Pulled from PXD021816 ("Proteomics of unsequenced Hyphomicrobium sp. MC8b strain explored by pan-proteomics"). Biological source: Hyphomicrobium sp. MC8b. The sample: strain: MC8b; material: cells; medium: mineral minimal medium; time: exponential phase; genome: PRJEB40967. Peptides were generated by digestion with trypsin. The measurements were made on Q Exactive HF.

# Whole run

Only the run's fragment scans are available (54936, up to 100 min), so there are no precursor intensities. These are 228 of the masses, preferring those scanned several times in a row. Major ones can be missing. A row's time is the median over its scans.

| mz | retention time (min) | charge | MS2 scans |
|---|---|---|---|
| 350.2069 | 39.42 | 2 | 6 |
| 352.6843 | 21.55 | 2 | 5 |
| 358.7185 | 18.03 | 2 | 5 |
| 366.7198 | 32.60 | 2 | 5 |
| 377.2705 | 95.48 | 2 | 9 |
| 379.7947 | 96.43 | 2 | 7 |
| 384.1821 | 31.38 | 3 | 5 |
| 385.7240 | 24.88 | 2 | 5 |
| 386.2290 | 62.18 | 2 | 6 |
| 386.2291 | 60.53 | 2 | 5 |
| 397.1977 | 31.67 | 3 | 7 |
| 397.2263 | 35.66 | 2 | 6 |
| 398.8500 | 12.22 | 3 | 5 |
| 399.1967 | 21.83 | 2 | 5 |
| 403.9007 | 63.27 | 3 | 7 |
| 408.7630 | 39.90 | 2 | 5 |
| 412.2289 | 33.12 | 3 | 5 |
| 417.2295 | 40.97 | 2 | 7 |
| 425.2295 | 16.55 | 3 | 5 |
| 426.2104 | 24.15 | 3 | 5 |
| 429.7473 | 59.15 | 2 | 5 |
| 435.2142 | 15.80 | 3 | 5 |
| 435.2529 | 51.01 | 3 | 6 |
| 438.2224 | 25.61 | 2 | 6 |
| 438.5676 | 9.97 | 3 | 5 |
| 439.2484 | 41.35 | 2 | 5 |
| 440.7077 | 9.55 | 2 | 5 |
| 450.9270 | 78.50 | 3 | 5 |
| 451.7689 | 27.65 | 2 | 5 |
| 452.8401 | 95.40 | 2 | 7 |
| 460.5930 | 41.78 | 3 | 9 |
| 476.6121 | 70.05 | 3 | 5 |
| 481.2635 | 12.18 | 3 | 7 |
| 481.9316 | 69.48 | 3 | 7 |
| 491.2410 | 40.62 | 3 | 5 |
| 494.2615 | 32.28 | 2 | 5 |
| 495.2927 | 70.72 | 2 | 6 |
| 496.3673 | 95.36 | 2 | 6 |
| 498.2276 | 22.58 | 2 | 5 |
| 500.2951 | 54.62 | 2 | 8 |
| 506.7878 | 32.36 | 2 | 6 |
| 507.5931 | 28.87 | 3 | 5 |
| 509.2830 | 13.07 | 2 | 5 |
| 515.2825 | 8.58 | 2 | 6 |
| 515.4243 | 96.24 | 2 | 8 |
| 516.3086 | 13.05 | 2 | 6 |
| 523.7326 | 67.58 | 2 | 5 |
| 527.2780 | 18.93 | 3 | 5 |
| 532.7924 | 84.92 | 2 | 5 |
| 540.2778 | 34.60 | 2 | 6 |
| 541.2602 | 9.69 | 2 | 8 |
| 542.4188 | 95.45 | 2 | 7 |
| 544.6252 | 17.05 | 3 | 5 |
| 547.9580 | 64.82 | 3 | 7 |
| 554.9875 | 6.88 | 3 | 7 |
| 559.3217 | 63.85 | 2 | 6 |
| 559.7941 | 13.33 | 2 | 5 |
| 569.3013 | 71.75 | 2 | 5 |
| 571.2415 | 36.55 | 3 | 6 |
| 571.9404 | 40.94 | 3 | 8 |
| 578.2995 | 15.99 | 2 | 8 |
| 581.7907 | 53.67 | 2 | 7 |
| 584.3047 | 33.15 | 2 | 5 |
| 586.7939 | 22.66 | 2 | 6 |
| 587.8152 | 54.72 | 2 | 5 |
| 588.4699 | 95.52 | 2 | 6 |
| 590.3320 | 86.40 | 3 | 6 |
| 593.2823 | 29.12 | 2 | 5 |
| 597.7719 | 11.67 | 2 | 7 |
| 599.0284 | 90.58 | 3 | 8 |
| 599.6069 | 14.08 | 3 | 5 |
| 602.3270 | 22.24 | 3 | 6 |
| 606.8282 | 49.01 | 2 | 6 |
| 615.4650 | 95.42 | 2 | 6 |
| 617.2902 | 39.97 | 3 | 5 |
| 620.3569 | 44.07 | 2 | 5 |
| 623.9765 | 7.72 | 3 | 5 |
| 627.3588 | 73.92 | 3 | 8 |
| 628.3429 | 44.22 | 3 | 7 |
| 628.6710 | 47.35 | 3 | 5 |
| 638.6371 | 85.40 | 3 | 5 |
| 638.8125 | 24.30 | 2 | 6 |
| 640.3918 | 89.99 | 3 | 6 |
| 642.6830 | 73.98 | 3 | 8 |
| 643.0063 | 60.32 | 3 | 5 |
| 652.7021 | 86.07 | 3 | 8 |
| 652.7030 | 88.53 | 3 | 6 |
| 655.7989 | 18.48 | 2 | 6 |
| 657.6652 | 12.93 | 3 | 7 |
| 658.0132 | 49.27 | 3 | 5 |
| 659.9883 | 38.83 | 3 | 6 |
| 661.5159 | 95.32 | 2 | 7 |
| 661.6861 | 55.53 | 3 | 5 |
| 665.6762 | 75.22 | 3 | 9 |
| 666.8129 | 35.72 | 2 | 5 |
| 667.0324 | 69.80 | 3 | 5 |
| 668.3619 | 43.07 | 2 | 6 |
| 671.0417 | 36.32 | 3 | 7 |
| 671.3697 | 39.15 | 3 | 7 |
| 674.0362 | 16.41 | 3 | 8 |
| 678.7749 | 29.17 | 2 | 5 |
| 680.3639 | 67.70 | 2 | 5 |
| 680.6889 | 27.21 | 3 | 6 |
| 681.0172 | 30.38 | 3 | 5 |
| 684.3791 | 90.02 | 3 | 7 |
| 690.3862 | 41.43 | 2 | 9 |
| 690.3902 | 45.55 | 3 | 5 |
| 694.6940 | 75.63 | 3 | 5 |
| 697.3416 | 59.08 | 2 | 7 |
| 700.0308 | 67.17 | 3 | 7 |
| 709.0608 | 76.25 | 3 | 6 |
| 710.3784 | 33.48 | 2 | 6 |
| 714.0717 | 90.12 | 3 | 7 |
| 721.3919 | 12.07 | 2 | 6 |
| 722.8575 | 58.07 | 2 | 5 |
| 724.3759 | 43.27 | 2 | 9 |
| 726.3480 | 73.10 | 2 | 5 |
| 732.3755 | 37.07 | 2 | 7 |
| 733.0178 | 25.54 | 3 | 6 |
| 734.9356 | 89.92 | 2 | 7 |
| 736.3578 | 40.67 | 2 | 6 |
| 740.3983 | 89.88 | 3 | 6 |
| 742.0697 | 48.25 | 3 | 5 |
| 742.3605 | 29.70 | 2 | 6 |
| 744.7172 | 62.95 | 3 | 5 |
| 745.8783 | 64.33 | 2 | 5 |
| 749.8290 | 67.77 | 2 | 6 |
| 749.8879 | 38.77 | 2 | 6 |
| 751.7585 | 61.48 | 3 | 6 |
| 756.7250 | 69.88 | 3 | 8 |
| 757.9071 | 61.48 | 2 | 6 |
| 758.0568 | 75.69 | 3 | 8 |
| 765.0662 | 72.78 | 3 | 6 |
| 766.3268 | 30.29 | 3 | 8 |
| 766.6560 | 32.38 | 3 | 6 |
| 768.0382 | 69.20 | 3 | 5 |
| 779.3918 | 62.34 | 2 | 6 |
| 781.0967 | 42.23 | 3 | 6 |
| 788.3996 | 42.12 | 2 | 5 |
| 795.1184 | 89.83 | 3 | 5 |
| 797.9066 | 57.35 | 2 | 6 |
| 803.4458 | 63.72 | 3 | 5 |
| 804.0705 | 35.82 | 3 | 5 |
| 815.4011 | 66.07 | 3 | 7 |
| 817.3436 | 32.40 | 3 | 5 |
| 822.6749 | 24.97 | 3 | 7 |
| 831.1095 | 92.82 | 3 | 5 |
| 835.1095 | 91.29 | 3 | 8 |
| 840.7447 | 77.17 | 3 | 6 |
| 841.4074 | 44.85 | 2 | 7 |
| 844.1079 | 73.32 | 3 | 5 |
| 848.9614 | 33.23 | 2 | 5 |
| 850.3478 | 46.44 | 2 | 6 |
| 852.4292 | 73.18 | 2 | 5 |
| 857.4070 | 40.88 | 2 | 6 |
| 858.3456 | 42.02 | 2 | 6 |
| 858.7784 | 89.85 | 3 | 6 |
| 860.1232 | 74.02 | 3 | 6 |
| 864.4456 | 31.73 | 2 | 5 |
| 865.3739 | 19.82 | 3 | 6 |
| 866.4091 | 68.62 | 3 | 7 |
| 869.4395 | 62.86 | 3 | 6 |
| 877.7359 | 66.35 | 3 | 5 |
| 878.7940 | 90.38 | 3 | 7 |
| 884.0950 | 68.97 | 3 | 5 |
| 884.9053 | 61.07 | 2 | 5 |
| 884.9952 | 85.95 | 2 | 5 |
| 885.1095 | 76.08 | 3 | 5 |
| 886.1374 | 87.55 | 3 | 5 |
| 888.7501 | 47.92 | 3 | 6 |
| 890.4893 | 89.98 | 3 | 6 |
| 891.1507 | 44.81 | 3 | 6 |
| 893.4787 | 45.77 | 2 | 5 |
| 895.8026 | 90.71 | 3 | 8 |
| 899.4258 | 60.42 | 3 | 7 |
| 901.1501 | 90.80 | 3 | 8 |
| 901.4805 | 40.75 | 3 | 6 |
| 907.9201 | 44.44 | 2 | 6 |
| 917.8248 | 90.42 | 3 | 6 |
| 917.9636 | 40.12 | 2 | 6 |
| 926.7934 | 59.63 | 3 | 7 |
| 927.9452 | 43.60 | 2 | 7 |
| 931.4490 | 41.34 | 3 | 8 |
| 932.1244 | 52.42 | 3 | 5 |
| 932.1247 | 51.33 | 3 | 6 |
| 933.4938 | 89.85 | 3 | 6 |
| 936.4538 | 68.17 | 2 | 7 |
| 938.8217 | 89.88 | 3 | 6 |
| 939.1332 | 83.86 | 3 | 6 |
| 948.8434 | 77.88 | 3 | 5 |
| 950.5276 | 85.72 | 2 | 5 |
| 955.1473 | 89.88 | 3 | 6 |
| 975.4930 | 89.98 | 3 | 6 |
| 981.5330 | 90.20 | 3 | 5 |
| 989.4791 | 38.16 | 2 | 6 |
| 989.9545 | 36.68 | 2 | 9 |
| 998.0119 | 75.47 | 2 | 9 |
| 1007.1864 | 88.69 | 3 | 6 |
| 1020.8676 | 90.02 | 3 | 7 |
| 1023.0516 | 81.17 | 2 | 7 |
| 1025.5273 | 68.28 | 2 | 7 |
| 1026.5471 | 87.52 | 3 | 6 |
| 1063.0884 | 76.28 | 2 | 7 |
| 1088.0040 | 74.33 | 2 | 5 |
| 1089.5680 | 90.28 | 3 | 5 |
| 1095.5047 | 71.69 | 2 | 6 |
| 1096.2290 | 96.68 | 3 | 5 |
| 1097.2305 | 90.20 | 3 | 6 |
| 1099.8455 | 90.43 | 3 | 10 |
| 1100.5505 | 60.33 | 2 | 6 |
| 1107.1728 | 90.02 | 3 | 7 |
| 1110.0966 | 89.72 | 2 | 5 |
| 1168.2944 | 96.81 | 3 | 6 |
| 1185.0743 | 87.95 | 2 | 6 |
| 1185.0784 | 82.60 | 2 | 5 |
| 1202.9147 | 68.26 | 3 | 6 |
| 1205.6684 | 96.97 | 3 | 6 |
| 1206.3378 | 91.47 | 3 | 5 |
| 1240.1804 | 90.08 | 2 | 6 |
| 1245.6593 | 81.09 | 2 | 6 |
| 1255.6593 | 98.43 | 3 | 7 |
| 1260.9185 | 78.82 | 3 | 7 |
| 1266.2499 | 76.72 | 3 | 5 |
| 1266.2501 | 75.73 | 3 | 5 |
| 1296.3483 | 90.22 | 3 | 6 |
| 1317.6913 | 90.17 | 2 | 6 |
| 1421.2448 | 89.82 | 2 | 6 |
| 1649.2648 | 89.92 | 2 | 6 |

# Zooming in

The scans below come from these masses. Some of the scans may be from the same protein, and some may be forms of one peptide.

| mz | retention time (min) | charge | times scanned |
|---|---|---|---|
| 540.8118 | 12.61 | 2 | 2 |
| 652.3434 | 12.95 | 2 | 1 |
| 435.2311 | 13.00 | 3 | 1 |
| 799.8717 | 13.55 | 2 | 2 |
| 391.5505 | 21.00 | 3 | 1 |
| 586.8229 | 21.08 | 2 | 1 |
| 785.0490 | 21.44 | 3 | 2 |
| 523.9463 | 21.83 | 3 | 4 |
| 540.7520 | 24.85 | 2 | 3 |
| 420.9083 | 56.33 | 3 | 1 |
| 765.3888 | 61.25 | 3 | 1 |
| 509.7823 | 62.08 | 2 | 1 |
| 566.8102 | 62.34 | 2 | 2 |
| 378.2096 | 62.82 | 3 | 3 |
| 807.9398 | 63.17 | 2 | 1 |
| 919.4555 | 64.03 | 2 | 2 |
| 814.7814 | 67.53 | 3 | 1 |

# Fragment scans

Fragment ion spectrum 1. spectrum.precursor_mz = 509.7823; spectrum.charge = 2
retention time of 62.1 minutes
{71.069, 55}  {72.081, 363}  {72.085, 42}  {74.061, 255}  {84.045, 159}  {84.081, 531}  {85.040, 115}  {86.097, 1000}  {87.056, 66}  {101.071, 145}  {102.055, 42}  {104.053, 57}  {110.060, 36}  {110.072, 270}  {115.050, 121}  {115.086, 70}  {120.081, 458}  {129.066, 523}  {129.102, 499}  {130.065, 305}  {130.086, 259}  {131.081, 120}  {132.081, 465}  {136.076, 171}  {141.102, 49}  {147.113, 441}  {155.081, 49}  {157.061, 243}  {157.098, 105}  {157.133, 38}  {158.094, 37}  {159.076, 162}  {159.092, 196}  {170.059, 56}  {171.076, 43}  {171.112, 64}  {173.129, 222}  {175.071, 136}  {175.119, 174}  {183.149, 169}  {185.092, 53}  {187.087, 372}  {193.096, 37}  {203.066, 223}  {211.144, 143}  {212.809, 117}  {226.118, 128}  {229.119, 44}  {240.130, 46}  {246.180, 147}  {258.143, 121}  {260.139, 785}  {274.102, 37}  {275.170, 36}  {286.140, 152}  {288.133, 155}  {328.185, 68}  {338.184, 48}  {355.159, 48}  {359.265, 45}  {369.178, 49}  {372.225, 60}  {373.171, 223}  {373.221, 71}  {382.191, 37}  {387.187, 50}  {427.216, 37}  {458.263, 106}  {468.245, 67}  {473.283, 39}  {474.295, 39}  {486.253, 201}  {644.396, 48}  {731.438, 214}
Match: TWSAVDLVK - high, 99%
Protein: Alanine--tRNA ligase (alaS, N0B5V1, Hyphomicrobium denitrificans)
Assignments:
  86.097 L/I immonium
  260.139 a2
  84.081 K-17 immonium
  129.102 y1-18
  147.113 y1
  72.081 V immonium
  130.086 y1-17
  74.061 a1
  373.171 internal SAVD
  731.438 y7
  159.092 W immonium
  288.133 b2
  286.140 internal AVD
  246.180 y2
  258.143 internal SAV
  328.185 internal VDL
  644.396 y6
  359.265 y3
  474.295 y4

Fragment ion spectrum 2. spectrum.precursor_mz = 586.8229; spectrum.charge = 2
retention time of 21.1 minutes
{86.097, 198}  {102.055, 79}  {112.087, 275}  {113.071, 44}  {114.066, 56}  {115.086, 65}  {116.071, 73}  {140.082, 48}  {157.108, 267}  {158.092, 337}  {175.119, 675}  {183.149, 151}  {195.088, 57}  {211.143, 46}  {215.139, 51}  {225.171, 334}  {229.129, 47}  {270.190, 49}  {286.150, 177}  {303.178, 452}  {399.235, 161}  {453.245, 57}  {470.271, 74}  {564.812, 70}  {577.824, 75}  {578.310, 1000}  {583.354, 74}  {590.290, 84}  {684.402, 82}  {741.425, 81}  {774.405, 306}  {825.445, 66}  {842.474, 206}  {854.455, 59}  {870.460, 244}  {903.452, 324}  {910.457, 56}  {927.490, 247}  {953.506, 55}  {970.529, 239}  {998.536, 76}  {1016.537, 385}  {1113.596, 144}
Match: RLEALTGEGAR - low, 50%; RIEALTGEGAR - low, 50%
The I/L forms fit the peaks equally well.
Protein: Alanine--tRNA ligase (alaS, N0B5V1, Hyphomicrobium denitrificans)
Assignments (top candidate):
  578.310 parent-17(2+)
  175.119 y1
  303.178 y3
  1016.537 y10
  158.092 y1-17
  903.452 y9
  774.405 y8
  112.087 R-17 immonium
  157.108 y1-18
  927.490 b9
  870.460 b8
  970.529 a10
  842.474 a8
  86.097 L/I immonium
  286.150 y3-17
  399.235 b3
  590.290 y6
  684.402 b6
  741.425 b7
  102.055 E immonium
  998.536 b10
  577.824 parent-18(2+)
  583.354 b5
  470.271 b4
  453.245 b4-17
  910.457 b9-17
  215.139 internal LT
  270.190 b2
  229.129 y2-17

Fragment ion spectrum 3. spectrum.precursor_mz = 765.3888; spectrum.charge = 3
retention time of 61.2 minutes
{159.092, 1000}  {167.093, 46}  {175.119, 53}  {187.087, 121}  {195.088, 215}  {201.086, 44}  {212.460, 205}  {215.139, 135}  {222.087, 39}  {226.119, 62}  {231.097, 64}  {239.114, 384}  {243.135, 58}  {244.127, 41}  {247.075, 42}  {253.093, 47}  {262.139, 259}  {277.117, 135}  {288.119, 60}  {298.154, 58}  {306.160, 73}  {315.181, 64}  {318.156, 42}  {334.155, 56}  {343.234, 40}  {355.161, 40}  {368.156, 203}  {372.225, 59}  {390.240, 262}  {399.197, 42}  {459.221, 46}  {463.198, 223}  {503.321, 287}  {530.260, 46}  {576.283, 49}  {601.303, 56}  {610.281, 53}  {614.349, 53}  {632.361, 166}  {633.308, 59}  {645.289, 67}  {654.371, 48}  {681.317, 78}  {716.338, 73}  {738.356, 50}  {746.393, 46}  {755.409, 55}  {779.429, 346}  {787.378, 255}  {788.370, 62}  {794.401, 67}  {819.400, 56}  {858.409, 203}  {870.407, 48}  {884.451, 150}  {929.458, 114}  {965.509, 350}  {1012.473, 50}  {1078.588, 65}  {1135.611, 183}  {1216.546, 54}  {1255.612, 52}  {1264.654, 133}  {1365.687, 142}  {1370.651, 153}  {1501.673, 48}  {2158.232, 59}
Match: AAWKGSGEAATEGLWFEIKDK - high, 99%
Protein: Alanine--tRNA ligase (alaS, N0B5V1, Hyphomicrobium denitrificans)
Assignments:
  159.092 W immonium
  965.509 y7
  779.429 y6
  503.321 y4
  390.240 y3
  262.139 y2
  787.378 b8
  463.198 internal WFE
  858.409 b9
  1135.611 y9
  632.361 y5
  1365.687 y11
  215.139 internal EI-28
  277.117 internal FE
  1264.654 y10
  929.458 b10
  306.160 internal WF-28
  1078.588 y8
  231.097 internal TE
  315.181 internal WK
  288.119 internal TEG
  372.225 y3-18
  243.135 internal EI
  334.155 internal WF
  601.303 b6
  1216.546 b13
  614.349 y5-18
  1012.473 b11-18
  576.283 internal LWFE
  201.086 internal EA
  244.127 y2-18

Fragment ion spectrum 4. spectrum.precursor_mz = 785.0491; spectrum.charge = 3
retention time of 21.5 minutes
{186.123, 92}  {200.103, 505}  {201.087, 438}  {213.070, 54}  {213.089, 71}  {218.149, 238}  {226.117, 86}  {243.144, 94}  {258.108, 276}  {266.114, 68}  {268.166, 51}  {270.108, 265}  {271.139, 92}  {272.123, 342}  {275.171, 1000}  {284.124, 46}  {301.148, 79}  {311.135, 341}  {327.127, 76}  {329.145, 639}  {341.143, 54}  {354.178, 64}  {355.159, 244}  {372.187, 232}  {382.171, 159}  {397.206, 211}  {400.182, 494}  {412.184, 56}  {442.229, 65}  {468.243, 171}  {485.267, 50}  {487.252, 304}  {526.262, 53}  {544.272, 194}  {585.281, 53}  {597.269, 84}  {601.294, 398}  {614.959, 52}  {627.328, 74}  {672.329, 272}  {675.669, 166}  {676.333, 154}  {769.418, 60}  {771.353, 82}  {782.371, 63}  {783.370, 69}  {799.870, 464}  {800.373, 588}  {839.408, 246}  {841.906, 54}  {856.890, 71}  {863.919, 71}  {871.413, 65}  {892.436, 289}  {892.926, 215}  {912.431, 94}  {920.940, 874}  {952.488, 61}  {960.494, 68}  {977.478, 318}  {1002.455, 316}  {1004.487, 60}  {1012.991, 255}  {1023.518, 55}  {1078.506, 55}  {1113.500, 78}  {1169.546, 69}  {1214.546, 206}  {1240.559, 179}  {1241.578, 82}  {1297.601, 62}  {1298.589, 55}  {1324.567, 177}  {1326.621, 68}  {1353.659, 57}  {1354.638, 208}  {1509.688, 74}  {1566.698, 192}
Match: AGAEALGGKGGGGRPDMAQAGGPDGAK - high, 99%
Protein: Alanine--tRNA ligase (alaS, N0B5V1, Hyphomicrobium denitrificans)
Assignments:
  275.171 y3
  920.940 y21(2+)
  329.145 b4
  800.373 y18(2+)+i
  200.103 b3
  400.182 b5
  799.870 y18(2+)
  201.087 internal AE
  601.294 y7
  272.123 internal AEA
  311.135 b4-18
  977.478 y22(2+)
  1002.455 y11
  487.252 y5
  892.436 y20(2+)
  258.108 internal GAE
  672.329 y8
  270.108 internal GPD
  1012.991 y23(2+)
  218.149 y2
  372.187 y4-18
  1214.546 y13
  544.272 y6
  382.171 b5-18
  676.333 b16(2+)
  912.431 y21-17(2+)
  243.144 internal GGK
  271.139 internal AQA
  186.123 internal GK
  771.353 y17(2+)
  301.148 y7(2+)
  327.127 internal GGPD
  863.919 y19(2+)
  783.370 y9-17
  782.371 y9-18
  1004.487 y23-17(2+)
  341.143 internal PDGA
  526.262 y6-18

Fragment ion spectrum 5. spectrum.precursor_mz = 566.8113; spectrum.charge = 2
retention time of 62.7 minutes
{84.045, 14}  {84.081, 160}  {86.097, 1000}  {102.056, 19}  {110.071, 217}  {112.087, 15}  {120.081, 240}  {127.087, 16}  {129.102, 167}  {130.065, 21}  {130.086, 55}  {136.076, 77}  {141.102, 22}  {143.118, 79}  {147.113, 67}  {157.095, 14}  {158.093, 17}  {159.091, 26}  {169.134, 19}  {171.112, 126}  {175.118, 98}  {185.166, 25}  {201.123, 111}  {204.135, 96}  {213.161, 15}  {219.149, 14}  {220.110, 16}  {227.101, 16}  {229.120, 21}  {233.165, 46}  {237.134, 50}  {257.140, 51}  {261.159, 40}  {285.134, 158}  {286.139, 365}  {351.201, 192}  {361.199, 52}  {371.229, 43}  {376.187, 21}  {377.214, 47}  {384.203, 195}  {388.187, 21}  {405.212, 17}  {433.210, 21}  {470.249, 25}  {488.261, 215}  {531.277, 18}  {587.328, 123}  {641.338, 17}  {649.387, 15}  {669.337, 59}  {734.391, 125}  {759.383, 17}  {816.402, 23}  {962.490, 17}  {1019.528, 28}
Match: LGDLFVHFGK - high, 99%
Protein: Alanine--tRNA ligase (alaS, N0B5V1, Hyphomicrobium denitrificans)
Assignments:
  86.097 L/I immonium
  286.139 b3
  120.081 F immonium
  110.071 H immonium
  488.261 y4
  384.203 internal FVH
  351.201 y3
  129.102 y1-18
  84.081 K-17 immonium
  285.134 internal HF
  171.112 b2
  734.391 y6
  587.328 y5
  204.135 y2
  143.118 a2
  147.113 y1
  130.086 y1-17
  257.140 internal HF-28
  237.134 internal VH
  233.165 internal LF-28
  261.159 internal LF
  1019.528 y9
  470.249 y4-18
  376.187 internal DLF

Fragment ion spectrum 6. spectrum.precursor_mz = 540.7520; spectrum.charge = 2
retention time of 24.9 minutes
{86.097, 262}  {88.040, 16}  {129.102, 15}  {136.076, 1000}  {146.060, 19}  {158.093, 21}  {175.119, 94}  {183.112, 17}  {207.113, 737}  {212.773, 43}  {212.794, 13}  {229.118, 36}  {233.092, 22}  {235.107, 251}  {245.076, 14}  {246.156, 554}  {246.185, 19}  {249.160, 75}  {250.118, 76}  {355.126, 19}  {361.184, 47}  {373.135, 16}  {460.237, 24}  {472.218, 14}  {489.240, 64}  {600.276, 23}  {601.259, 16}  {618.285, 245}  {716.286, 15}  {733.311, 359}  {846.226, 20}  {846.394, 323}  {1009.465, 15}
Match: AYLDEQDAR - high, 99%
Protein: Alanine--tRNA ligase (alaS, N0B5V1, Hyphomicrobium denitrificans)
Assignments:
  136.076 Y immonium
  207.113 a2
  246.156 y2
  733.311 y6
  846.394 y7
  86.097 L/I immonium
  235.107 b2
  618.285 y5
  175.119 y1
  489.240 y4
  361.184 y3
  229.118 internal LD
  600.276 y5-18
  158.093 y1-17
  355.126 internal DEQ-18
  88.040 D immonium
  601.259 y5-17
  373.135 internal DEQ
  716.286 y6-17
  1009.465 y8
  245.076 internal DE
  472.218 y4-17

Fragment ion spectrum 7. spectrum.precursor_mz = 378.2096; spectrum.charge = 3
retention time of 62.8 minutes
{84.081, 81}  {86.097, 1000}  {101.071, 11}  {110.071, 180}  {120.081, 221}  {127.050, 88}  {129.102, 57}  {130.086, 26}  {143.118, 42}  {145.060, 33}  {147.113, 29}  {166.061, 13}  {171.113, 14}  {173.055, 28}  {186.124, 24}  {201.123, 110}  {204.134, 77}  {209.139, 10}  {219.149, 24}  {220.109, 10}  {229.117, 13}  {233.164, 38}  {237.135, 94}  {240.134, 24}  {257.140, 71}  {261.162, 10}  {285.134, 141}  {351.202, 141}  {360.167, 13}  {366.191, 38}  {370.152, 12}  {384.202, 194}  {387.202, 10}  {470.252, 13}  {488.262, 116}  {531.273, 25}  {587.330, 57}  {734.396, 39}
Same neutral mass as scan 5, at another charge and at about the same time. Recurring here: that scan's b2, y1, y2, y3, y4, y5 and y6.
Match: LGDLFVHFGK - high, 99%
Protein: Alanine--tRNA ligase (alaS, N0B5V1, Hyphomicrobium denitrificans)
Assignments:
  86.097 L/I immonium
  120.081 F immonium
  384.202 internal FVH
  110.071 H immonium
  285.134 internal HF
  351.202 y3
  488.262 y4
  201.123 internal DL-28
  237.135 internal VH
  84.081 K-17 immonium
  204.134 y2
  257.140 internal HF-28
  129.102 y1-18
  587.330 y5
  143.118 a2
  734.396 y6
  233.164 internal LF-28
  145.060 internal GD-28
  147.113 y1
  173.055 internal GD
  130.086 y1-17
  531.273 internal FVHF
  186.124 y2-18
  171.113 b2
  229.117 internal DL
  470.252 y4-18
  209.139 internal VH-28
  261.162 internal LF

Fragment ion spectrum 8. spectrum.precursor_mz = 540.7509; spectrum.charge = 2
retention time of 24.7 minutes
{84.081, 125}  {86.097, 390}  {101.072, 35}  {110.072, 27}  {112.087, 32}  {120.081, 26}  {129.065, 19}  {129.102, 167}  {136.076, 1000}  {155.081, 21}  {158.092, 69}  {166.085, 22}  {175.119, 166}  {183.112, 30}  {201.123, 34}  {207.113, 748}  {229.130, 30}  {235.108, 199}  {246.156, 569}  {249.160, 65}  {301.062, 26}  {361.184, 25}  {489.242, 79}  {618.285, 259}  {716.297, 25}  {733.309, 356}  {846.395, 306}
Same precursor as scan 6 and at about the same time. Recurring here: scan 6's b2, y1, y2, y3, y4, y5, y6 and y7.
Match: AYLDEQDAR - high, 99%
Protein: Alanine--tRNA ligase (alaS, N0B5V1, Hyphomicrobium denitrificans)
Assignments:
  136.076 Y immonium
  207.113 a2
  246.156 y2
  86.097 L/I immonium
  733.309 y6
  846.395 y7
  618.285 y5
  235.108 b2
  175.119 y1
  489.242 y4
  158.092 y1-17
  101.072 Q immonium
  112.087 R-17 immonium
  229.130 y2-17
  361.184 y3

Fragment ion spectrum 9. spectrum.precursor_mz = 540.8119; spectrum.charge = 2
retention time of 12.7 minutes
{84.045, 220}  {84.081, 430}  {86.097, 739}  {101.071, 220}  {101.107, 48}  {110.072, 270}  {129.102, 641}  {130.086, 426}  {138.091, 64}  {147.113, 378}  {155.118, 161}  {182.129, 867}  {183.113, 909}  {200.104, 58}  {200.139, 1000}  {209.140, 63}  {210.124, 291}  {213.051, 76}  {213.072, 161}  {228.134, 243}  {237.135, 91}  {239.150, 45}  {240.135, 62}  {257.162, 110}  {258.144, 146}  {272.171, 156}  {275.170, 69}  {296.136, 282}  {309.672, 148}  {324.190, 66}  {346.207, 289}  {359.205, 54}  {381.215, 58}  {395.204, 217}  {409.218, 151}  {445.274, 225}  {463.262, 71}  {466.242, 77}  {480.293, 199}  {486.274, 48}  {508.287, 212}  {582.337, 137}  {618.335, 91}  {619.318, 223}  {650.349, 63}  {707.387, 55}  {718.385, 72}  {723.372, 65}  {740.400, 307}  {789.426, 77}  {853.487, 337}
Match: QVLGTHVAQK - high, 99%
Protein: Alanine--tRNA ligase (alaS, N0B5V1, Hyphomicrobium denitrificans)
Assignments:
  200.139 a2
  86.097 L/I immonium
  129.102 y1-18
  84.081 K-17 immonium
  130.086 y1-17
  147.113 y1
  853.487 y8
  740.400 y7
  210.124 b2-18
  346.207 y3
  296.136 internal GTH
  110.072 H immonium
  228.134 b2
  445.274 y4
  619.318 b6-17
  84.045 Q-17 immonium
  101.071 a1
  395.204 internal GTHV
  409.218 internal LGTH
  309.672 b6-18(2+)
  258.144 y2-17
  582.337 y5
  257.162 y2-18
  237.135 internal HV
  618.335 b6-18
  789.426 b8-17
  718.385 b7-17
  275.170 y2
  324.190 b3-17
  723.372 y7-17
  209.140 internal HV-28
  200.104 internal AQ
  381.215 b4-17
  359.205 b7-18(2+)
  101.107 K immonium

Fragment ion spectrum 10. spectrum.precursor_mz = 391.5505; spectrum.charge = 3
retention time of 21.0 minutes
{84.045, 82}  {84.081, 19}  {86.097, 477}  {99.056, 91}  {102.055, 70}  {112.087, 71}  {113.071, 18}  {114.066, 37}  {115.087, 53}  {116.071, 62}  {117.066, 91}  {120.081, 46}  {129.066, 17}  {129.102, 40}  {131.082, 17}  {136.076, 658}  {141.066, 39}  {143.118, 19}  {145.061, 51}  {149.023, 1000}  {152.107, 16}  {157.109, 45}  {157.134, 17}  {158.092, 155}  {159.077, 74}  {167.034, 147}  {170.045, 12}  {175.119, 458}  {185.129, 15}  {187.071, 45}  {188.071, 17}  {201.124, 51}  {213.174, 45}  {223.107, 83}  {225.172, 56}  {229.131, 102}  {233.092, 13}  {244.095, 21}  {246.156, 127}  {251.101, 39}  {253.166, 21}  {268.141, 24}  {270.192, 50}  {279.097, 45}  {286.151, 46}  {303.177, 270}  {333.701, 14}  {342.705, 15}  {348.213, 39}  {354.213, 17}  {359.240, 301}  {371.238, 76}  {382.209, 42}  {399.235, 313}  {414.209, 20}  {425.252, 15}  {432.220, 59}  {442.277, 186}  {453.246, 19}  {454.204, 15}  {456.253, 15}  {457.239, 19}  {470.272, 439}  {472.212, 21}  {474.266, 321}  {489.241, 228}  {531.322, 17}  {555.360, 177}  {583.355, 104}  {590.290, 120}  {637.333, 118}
Match: RLEALTGEGAR - low, 50%; RIEALTGEGAR - low, 50%
The I/L forms fit the peaks equally well.
Protein: Alanine--tRNA ligase (alaS, N0B5V1, Hyphomicrobium denitrificans)
Assignments (top candidate):
  86.097 L/I immonium
  175.119 y1
  470.272 b4
  399.235 b3
  303.177 y3
  489.241 y5
  442.277 a4
  555.360 a5
  158.092 y1-17
  246.156 y2
  590.290 y6
  583.355 b5
  229.131 y2-17
  84.045 E-18 immonium
  371.238 a3
  159.077 internal TG
  112.087 R-17 immonium
  102.055 E immonium
  432.220 y4
  270.192 b2
  286.151 y3-17
  157.109 y1-18
  187.071 internal GE
  382.209 b3-17
  141.066 internal TG-18
  244.095 internal GEG
  253.166 b2-17
  472.212 y5-17
  414.209 y4-18
  453.246 b4-17
  131.082 internal TG-28
  157.134 internal AL-28
  129.066 internal GA
  185.129 internal AL
  342.705 b6(2+)
  333.701 b6-18(2+)

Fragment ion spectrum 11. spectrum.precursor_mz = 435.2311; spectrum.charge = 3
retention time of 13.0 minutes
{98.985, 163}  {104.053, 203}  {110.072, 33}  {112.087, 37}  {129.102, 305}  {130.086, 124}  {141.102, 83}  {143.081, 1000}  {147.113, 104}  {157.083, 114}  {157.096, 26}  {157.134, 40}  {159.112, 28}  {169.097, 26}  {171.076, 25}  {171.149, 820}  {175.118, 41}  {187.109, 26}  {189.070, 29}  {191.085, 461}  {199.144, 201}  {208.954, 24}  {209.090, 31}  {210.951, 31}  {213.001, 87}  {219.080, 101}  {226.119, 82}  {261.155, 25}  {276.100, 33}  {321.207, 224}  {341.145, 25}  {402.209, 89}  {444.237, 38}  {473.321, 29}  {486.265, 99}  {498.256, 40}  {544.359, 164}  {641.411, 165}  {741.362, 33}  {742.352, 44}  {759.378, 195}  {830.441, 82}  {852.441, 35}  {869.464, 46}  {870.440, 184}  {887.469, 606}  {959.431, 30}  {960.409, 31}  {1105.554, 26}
Match: VVSMGSTRPGANK - high, 99%
Protein: Alanine--tRNA ligase (alaS, N0B5V1, Hyphomicrobium denitrificans)
Assignments:
  171.149 a2
  887.469 y9
  129.102 y1-18
  104.053 M immonium
  199.144 b2
  870.440 y9-17
  130.086 y1-17
  147.113 y1
  486.265 y5
  402.209 y12(3+)
  226.119 internal PGA
  830.441 y8
  869.464 y9-18
  444.237 y9(2+)
  112.087 R-17 immonium
  276.100 internal SMG
  261.155 y2

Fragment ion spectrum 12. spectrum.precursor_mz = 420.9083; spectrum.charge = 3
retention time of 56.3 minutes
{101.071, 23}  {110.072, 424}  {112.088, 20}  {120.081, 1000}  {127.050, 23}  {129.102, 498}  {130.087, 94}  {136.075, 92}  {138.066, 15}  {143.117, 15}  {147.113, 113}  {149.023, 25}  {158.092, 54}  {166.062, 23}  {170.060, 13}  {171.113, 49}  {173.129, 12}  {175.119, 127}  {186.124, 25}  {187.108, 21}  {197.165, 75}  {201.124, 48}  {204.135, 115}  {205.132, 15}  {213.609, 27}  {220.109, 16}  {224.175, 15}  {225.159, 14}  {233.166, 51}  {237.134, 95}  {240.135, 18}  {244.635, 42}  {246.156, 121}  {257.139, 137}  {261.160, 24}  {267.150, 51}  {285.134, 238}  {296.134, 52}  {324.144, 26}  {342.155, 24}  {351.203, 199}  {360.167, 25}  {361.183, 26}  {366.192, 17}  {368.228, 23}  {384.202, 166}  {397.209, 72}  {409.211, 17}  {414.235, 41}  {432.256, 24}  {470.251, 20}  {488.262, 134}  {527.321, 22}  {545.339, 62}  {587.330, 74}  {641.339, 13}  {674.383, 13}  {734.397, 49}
Relative to scan 5, the neutral mass is about 128.10 Da heavier. Shared peaks include scan 5's y1, y2, y3, y4, y5 and y6. Shifted by that mass: scan 5's b3 to 414.235 (b4 here).
Match: KLGDLFVHFGK - high, 99%
Protein: Alanine--tRNA ligase (alaS, N0B5V1, Hyphomicrobium denitrificans)
Assignments:
  120.081 F immonium
  129.102 y1-18
  110.072 H immonium
  285.134 internal HF
  351.203 y3
  384.202 internal FVH
  257.139 internal HF-28
  488.262 y4
  204.135 y2
  147.113 y1
  237.134 internal VH
  130.087 y1-17
  587.330 y5
  397.209 b4-17
  233.166 internal LF-28
  171.113 internal LG
  734.397 y6
  244.635 y4(2+)
  414.235 b4
  186.124 y2-18
  261.160 internal LF
  342.155 internal HFG
  527.321 b5
  187.108 y2-17
  470.251 y4-18
  224.175 b2-18
  143.117 internal LG-28
  225.159 b2-17
  674.383 b6

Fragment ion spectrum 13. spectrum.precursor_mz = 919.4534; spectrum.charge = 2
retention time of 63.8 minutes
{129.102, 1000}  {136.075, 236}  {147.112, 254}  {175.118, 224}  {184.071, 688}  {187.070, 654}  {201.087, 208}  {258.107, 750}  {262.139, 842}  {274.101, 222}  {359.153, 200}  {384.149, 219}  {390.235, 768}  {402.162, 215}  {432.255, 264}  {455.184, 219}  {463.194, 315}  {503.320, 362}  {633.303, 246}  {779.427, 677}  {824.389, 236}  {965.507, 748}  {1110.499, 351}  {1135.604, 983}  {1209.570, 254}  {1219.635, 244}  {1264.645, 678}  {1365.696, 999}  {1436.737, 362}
Relative to scan 3, the neutral mass is about 456.25 Da lighter. The peaks in common include scan 3's y2, y3, y4, y6, y7, y9, y10 and y11. Moved by the same mass: that scan's b9 to 402.162 (b5 here).
Match: GSGEAATEGLWFEIKDK - high, 99%
Protein: Alanine--tRNA ligase (alaS, N0B5V1, Hyphomicrobium denitrificans)
Assignments:
  129.102 y1-18
  1365.696 y11
  1135.604 y9
  262.139 y2
  390.235 y3
  258.107 internal GEA
  965.507 y7
  184.071 b3-18
  1264.645 y10
  779.427 y6
  187.070 internal GE
  1436.737 y12
  503.320 y4
  463.194 internal WFE
  147.112 y1
  274.101 internal SGE
  455.184 b6-18
  384.149 b5-18
  402.162 b5
  201.087 internal EA
  359.153 internal ATEG

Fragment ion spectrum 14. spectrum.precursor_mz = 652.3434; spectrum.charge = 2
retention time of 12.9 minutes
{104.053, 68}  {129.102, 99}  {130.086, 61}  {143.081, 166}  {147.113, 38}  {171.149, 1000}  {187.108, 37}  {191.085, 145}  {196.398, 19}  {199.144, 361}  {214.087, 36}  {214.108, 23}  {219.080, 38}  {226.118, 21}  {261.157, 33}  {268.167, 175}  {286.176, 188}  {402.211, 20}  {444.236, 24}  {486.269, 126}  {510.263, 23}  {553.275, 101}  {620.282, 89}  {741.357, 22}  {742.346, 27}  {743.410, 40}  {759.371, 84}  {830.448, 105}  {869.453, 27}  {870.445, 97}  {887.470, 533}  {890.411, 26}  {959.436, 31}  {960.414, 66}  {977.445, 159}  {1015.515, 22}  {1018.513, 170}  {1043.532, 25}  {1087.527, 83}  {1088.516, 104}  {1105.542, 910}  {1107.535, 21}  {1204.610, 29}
The same neutral mass as scan 11, at another charge and at about the same time. Recurring here: that scan's b2, y1, y2, y5, y8, y9 and y9(2+).
Match: VVSMGSTRPGANK - high, 99%
Protein: Alanine--tRNA ligase (alaS, N0B5V1, Hyphomicrobium denitrificans)
Assignments:
  171.149 a2
  1105.542 y11
  887.470 y9
  199.144 b2
  286.176 b3
  268.167 b3-18
  1018.513 y10
  191.085 internal SM-28
  486.269 y5
  830.448 y8
  1088.516 y11-17
  553.275 y11(2+)
  129.102 y1-18
  870.445 y9-17
  1087.527 y11-18
  104.053 M immonium
  130.086 y1-17
  743.410 y7
  147.113 y1
  219.080 internal SM
  187.108 internal VS
  261.157 y2
  1204.610 y12
  869.453 y9-18
  1043.532 b11
  444.236 y9(2+)
  226.118 internal PGA
  402.211 internal GSTR

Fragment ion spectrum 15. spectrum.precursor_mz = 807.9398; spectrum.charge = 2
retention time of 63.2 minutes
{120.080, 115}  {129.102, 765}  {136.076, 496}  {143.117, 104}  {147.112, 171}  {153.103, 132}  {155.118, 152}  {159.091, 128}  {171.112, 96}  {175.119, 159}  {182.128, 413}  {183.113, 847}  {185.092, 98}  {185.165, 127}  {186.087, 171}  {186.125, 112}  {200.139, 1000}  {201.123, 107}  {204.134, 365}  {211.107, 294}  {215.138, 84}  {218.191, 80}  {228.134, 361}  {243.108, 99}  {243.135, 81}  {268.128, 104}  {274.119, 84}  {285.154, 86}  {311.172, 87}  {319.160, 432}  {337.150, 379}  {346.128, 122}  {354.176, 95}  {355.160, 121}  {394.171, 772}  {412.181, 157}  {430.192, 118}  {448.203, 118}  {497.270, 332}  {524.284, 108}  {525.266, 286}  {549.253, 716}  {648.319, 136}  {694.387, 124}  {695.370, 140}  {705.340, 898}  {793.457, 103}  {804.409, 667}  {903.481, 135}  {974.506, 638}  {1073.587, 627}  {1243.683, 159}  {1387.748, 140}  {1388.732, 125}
Match: QVGSGIVAVVGVTEDGK - high, 99%
Protein: Alanine--tRNA ligase (alaS, N0B5V1, Hyphomicrobium denitrificans)
Assignments:
  200.139 a2
  705.340 y7
  183.113 internal VT-18
  129.102 y1-18
  549.253 y5
  804.409 y8
  974.506 y10
  1073.587 y11
  319.160 y3
  204.134 y2
  228.134 b2
  211.107 b2-17
  525.266 b6-17
  147.112 y1
  1243.683 y13
  412.181 b5-17
  1387.748 y15
  695.370 b8-17
  648.319 y6
  903.481 y9
  694.387 y15(2+)
  355.160 b4-17
  430.192 y4-18
  448.203 y4
  186.125 y2-18
  524.284 b6-18
  201.123 internal VT
  143.117 internal GI-28
  268.128 b3-17
  793.457 b9-18
  171.112 internal GI
  354.176 b4-18
  285.154 b3

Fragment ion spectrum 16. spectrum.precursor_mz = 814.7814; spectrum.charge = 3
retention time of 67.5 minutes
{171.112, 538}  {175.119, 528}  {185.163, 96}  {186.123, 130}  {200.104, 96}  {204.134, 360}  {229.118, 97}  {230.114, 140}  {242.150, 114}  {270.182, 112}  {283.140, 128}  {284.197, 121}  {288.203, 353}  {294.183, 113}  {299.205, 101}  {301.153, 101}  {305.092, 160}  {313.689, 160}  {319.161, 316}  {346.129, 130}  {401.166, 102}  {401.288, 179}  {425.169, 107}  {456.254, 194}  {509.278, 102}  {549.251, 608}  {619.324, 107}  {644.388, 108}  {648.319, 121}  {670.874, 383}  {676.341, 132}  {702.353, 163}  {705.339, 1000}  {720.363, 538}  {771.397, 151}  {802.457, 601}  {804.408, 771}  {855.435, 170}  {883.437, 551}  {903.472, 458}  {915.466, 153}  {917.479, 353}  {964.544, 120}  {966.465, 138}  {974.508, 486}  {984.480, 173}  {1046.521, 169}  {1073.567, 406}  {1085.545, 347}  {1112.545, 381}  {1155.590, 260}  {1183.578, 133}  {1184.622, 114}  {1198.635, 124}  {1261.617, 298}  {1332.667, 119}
Match: GLIDDGKKQVGSGIVAVVGVTEDGK as its M+1 isotope - high, 99%
Protein: Alanine--tRNA ligase (alaS, N0B5V1, Hyphomicrobium denitrificans)
Assignments:
  705.339 y7
  804.408 y8
  549.251 y5
  171.112 b2
  974.508 y10
  903.472 y9
  1073.567 y11
  204.134 y2
  319.161 y3
  186.123 y2-18
  1198.635 b12
  648.319 y6
  284.197 b3
  964.544 y20(2+)
  270.182 internal GIV
  619.324 b13-18(2+)
  401.166 internal IDDG
  301.153 y3-18

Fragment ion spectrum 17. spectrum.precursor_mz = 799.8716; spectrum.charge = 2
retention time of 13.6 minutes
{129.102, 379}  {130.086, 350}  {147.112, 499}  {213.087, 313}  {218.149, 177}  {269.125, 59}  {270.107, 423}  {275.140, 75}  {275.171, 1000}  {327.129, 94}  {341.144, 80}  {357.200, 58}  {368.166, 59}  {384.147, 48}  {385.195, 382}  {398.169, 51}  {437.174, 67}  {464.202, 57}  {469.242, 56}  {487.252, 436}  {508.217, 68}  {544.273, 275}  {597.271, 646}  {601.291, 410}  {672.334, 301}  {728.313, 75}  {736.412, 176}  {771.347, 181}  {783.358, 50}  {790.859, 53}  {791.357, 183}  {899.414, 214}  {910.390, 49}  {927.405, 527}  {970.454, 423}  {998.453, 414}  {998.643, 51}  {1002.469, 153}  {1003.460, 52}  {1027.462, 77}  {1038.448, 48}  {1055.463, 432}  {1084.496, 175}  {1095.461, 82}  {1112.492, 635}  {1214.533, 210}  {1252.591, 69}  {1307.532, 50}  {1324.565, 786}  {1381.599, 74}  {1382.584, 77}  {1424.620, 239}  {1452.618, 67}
Against scan 4, the neutral mass is about 754.40 Da lighter. Shared peaks include that scan's y3, y5, y6, y7, y8, y11, y13 and y17(2+).
Match: GGGGRPDMAQAGGPDGAK - high, 99%
Protein: Alanine--tRNA ligase (alaS, N0B5V1, Hyphomicrobium denitrificans)
Assignments:
  275.171 y3
  1324.565 b15
  597.271 b7
  1112.492 b13
  927.405 b10
  147.112 y1
  487.252 y5
  1055.463 b12
  970.454 a11
  270.107 internal GPD
  998.453 b11
  601.291 y7
  385.195 b5
  129.102 y1-18
  130.086 y1-17
  213.087 internal PD
  672.334 y8
  544.273 y6
  899.414 a10
  1214.533 y13
  791.357 parent-17(2+)
  771.347 y17(2+)
  218.149 y2
  1084.496 a13
  1002.469 y11
  327.129 internal GGPD
  1095.461 b13-17
  341.144 internal PDGA
  728.313 b8
  1381.599 b16
  1452.618 b17
  368.166 b5-17
  357.200 a5
  464.202 b10(2+)
  469.242 y5-18
  790.859 parent-18(2+)
  783.358 y9-17
  1307.532 b15-17
  910.390 b10-17
  1038.448 b12-17

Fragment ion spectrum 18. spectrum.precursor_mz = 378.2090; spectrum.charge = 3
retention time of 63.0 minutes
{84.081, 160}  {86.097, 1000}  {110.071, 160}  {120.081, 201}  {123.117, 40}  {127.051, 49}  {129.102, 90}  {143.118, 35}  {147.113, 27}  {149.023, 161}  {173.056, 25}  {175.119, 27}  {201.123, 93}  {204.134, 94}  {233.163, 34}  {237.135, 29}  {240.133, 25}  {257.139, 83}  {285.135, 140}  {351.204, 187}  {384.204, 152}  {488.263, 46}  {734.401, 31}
Same precursor as scan 7 and at about the same time. The peaks in common include scan 7's y1, y2, y3, y4 and y6.
Match: LGDLFVHFGK - high, 99%
Protein: Alanine--tRNA ligase (alaS, N0B5V1, Hyphomicrobium denitrificans)
Assignments:
  86.097 L/I immonium
  120.081 F immonium
  351.204 y3
  110.071 H immonium
  84.081 K-17 immonium
  384.204 internal FVH
  285.135 internal HF
  204.134 y2
  129.102 y1-18
  257.139 internal HF-28
  488.263 y4
  143.118 a2
  734.401 y6
  237.135 internal VH
  147.113 y1
  173.056 internal GD

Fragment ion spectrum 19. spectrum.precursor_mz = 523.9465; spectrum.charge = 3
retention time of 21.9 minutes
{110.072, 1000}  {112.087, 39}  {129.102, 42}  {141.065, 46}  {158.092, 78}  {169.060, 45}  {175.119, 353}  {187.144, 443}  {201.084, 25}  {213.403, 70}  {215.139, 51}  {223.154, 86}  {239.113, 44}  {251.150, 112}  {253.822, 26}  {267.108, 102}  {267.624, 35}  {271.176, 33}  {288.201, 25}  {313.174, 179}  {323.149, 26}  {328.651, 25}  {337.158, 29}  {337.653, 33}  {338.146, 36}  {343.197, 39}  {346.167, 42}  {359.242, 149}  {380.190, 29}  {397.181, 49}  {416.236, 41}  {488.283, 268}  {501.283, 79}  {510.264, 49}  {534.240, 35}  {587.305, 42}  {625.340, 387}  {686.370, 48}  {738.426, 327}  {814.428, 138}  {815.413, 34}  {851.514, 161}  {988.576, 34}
Match: ANHSATHLLHEALR - high, 99%
Protein: Alanine--tRNA ligase (alaS, N0B5V1, Hyphomicrobium denitrificans)
Assignments:
  110.072 H immonium
  625.340 y5
  175.119 y1
  738.426 y6
  488.283 y4
  313.174 y5(2+)
  851.514 y7
  359.242 y3
  251.150 internal HL
  267.108 internal HE
  223.154 internal HL-28
  158.092 a2
  397.181 internal HSAT
  169.060 b2-17
  239.113 internal TH
  112.087 R-17 immonium
  338.146 internal HEA
  988.576 y8
  271.176 y2-17
  380.190 internal LHE
  323.149 b3
  288.201 y2

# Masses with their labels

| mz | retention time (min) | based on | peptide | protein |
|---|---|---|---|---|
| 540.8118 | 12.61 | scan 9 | QVLGTHVAQK | alaS |
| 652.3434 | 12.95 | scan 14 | VVSMGSTRPGANK | alaS |
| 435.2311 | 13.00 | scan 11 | VVSMGSTRPGANK | alaS |
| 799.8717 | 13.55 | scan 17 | GGGGRPDMAQAGGPDGAK | alaS |
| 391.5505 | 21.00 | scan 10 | RLEALTGEGAR (I or L uncertain) | alaS |
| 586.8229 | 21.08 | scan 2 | RLEALTGEGAR (I or L uncertain) | alaS |
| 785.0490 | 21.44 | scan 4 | AGAEALGGKGGGGRPDMAQAGGPDGAK | alaS |
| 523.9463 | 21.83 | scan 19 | ANHSATHLLHEALR | alaS |
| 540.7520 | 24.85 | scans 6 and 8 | AYLDEQDAR | alaS |
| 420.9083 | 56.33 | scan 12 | KLGDLFVHFGK | alaS |
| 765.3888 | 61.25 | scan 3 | AAWKGSGEAATEGLWFEIKDK | alaS |
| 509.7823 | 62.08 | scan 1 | TWSAVDLVK | alaS |
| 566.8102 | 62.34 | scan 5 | LGDLFVHFGK | alaS |
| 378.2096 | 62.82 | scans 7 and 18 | LGDLFVHFGK | alaS |
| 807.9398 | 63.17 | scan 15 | QVGSGIVAVVGVTEDGK | alaS |
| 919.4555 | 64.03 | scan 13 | GSGEAATEGLWFEIKDK | alaS |
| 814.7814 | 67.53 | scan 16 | GLIDDGKKQVGSGIVAVVGVTEDGK as its M+1 isotope | alaS |

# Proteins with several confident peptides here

- Scans 1, 2, 3, 4, 5, 6, 7, 8, 9, 10, 11, 12, 13, 14, 15, 16, 17, 18 and 19: 14 peptides of Alanine--tRNA ligase (alaS, N0B5V1, Hyphomicrobium denitrificans). These scans cover residues 440-460, 536-546, 572-595, 665-677, 712-731, 810-834 and 848-883 of its 897 residues.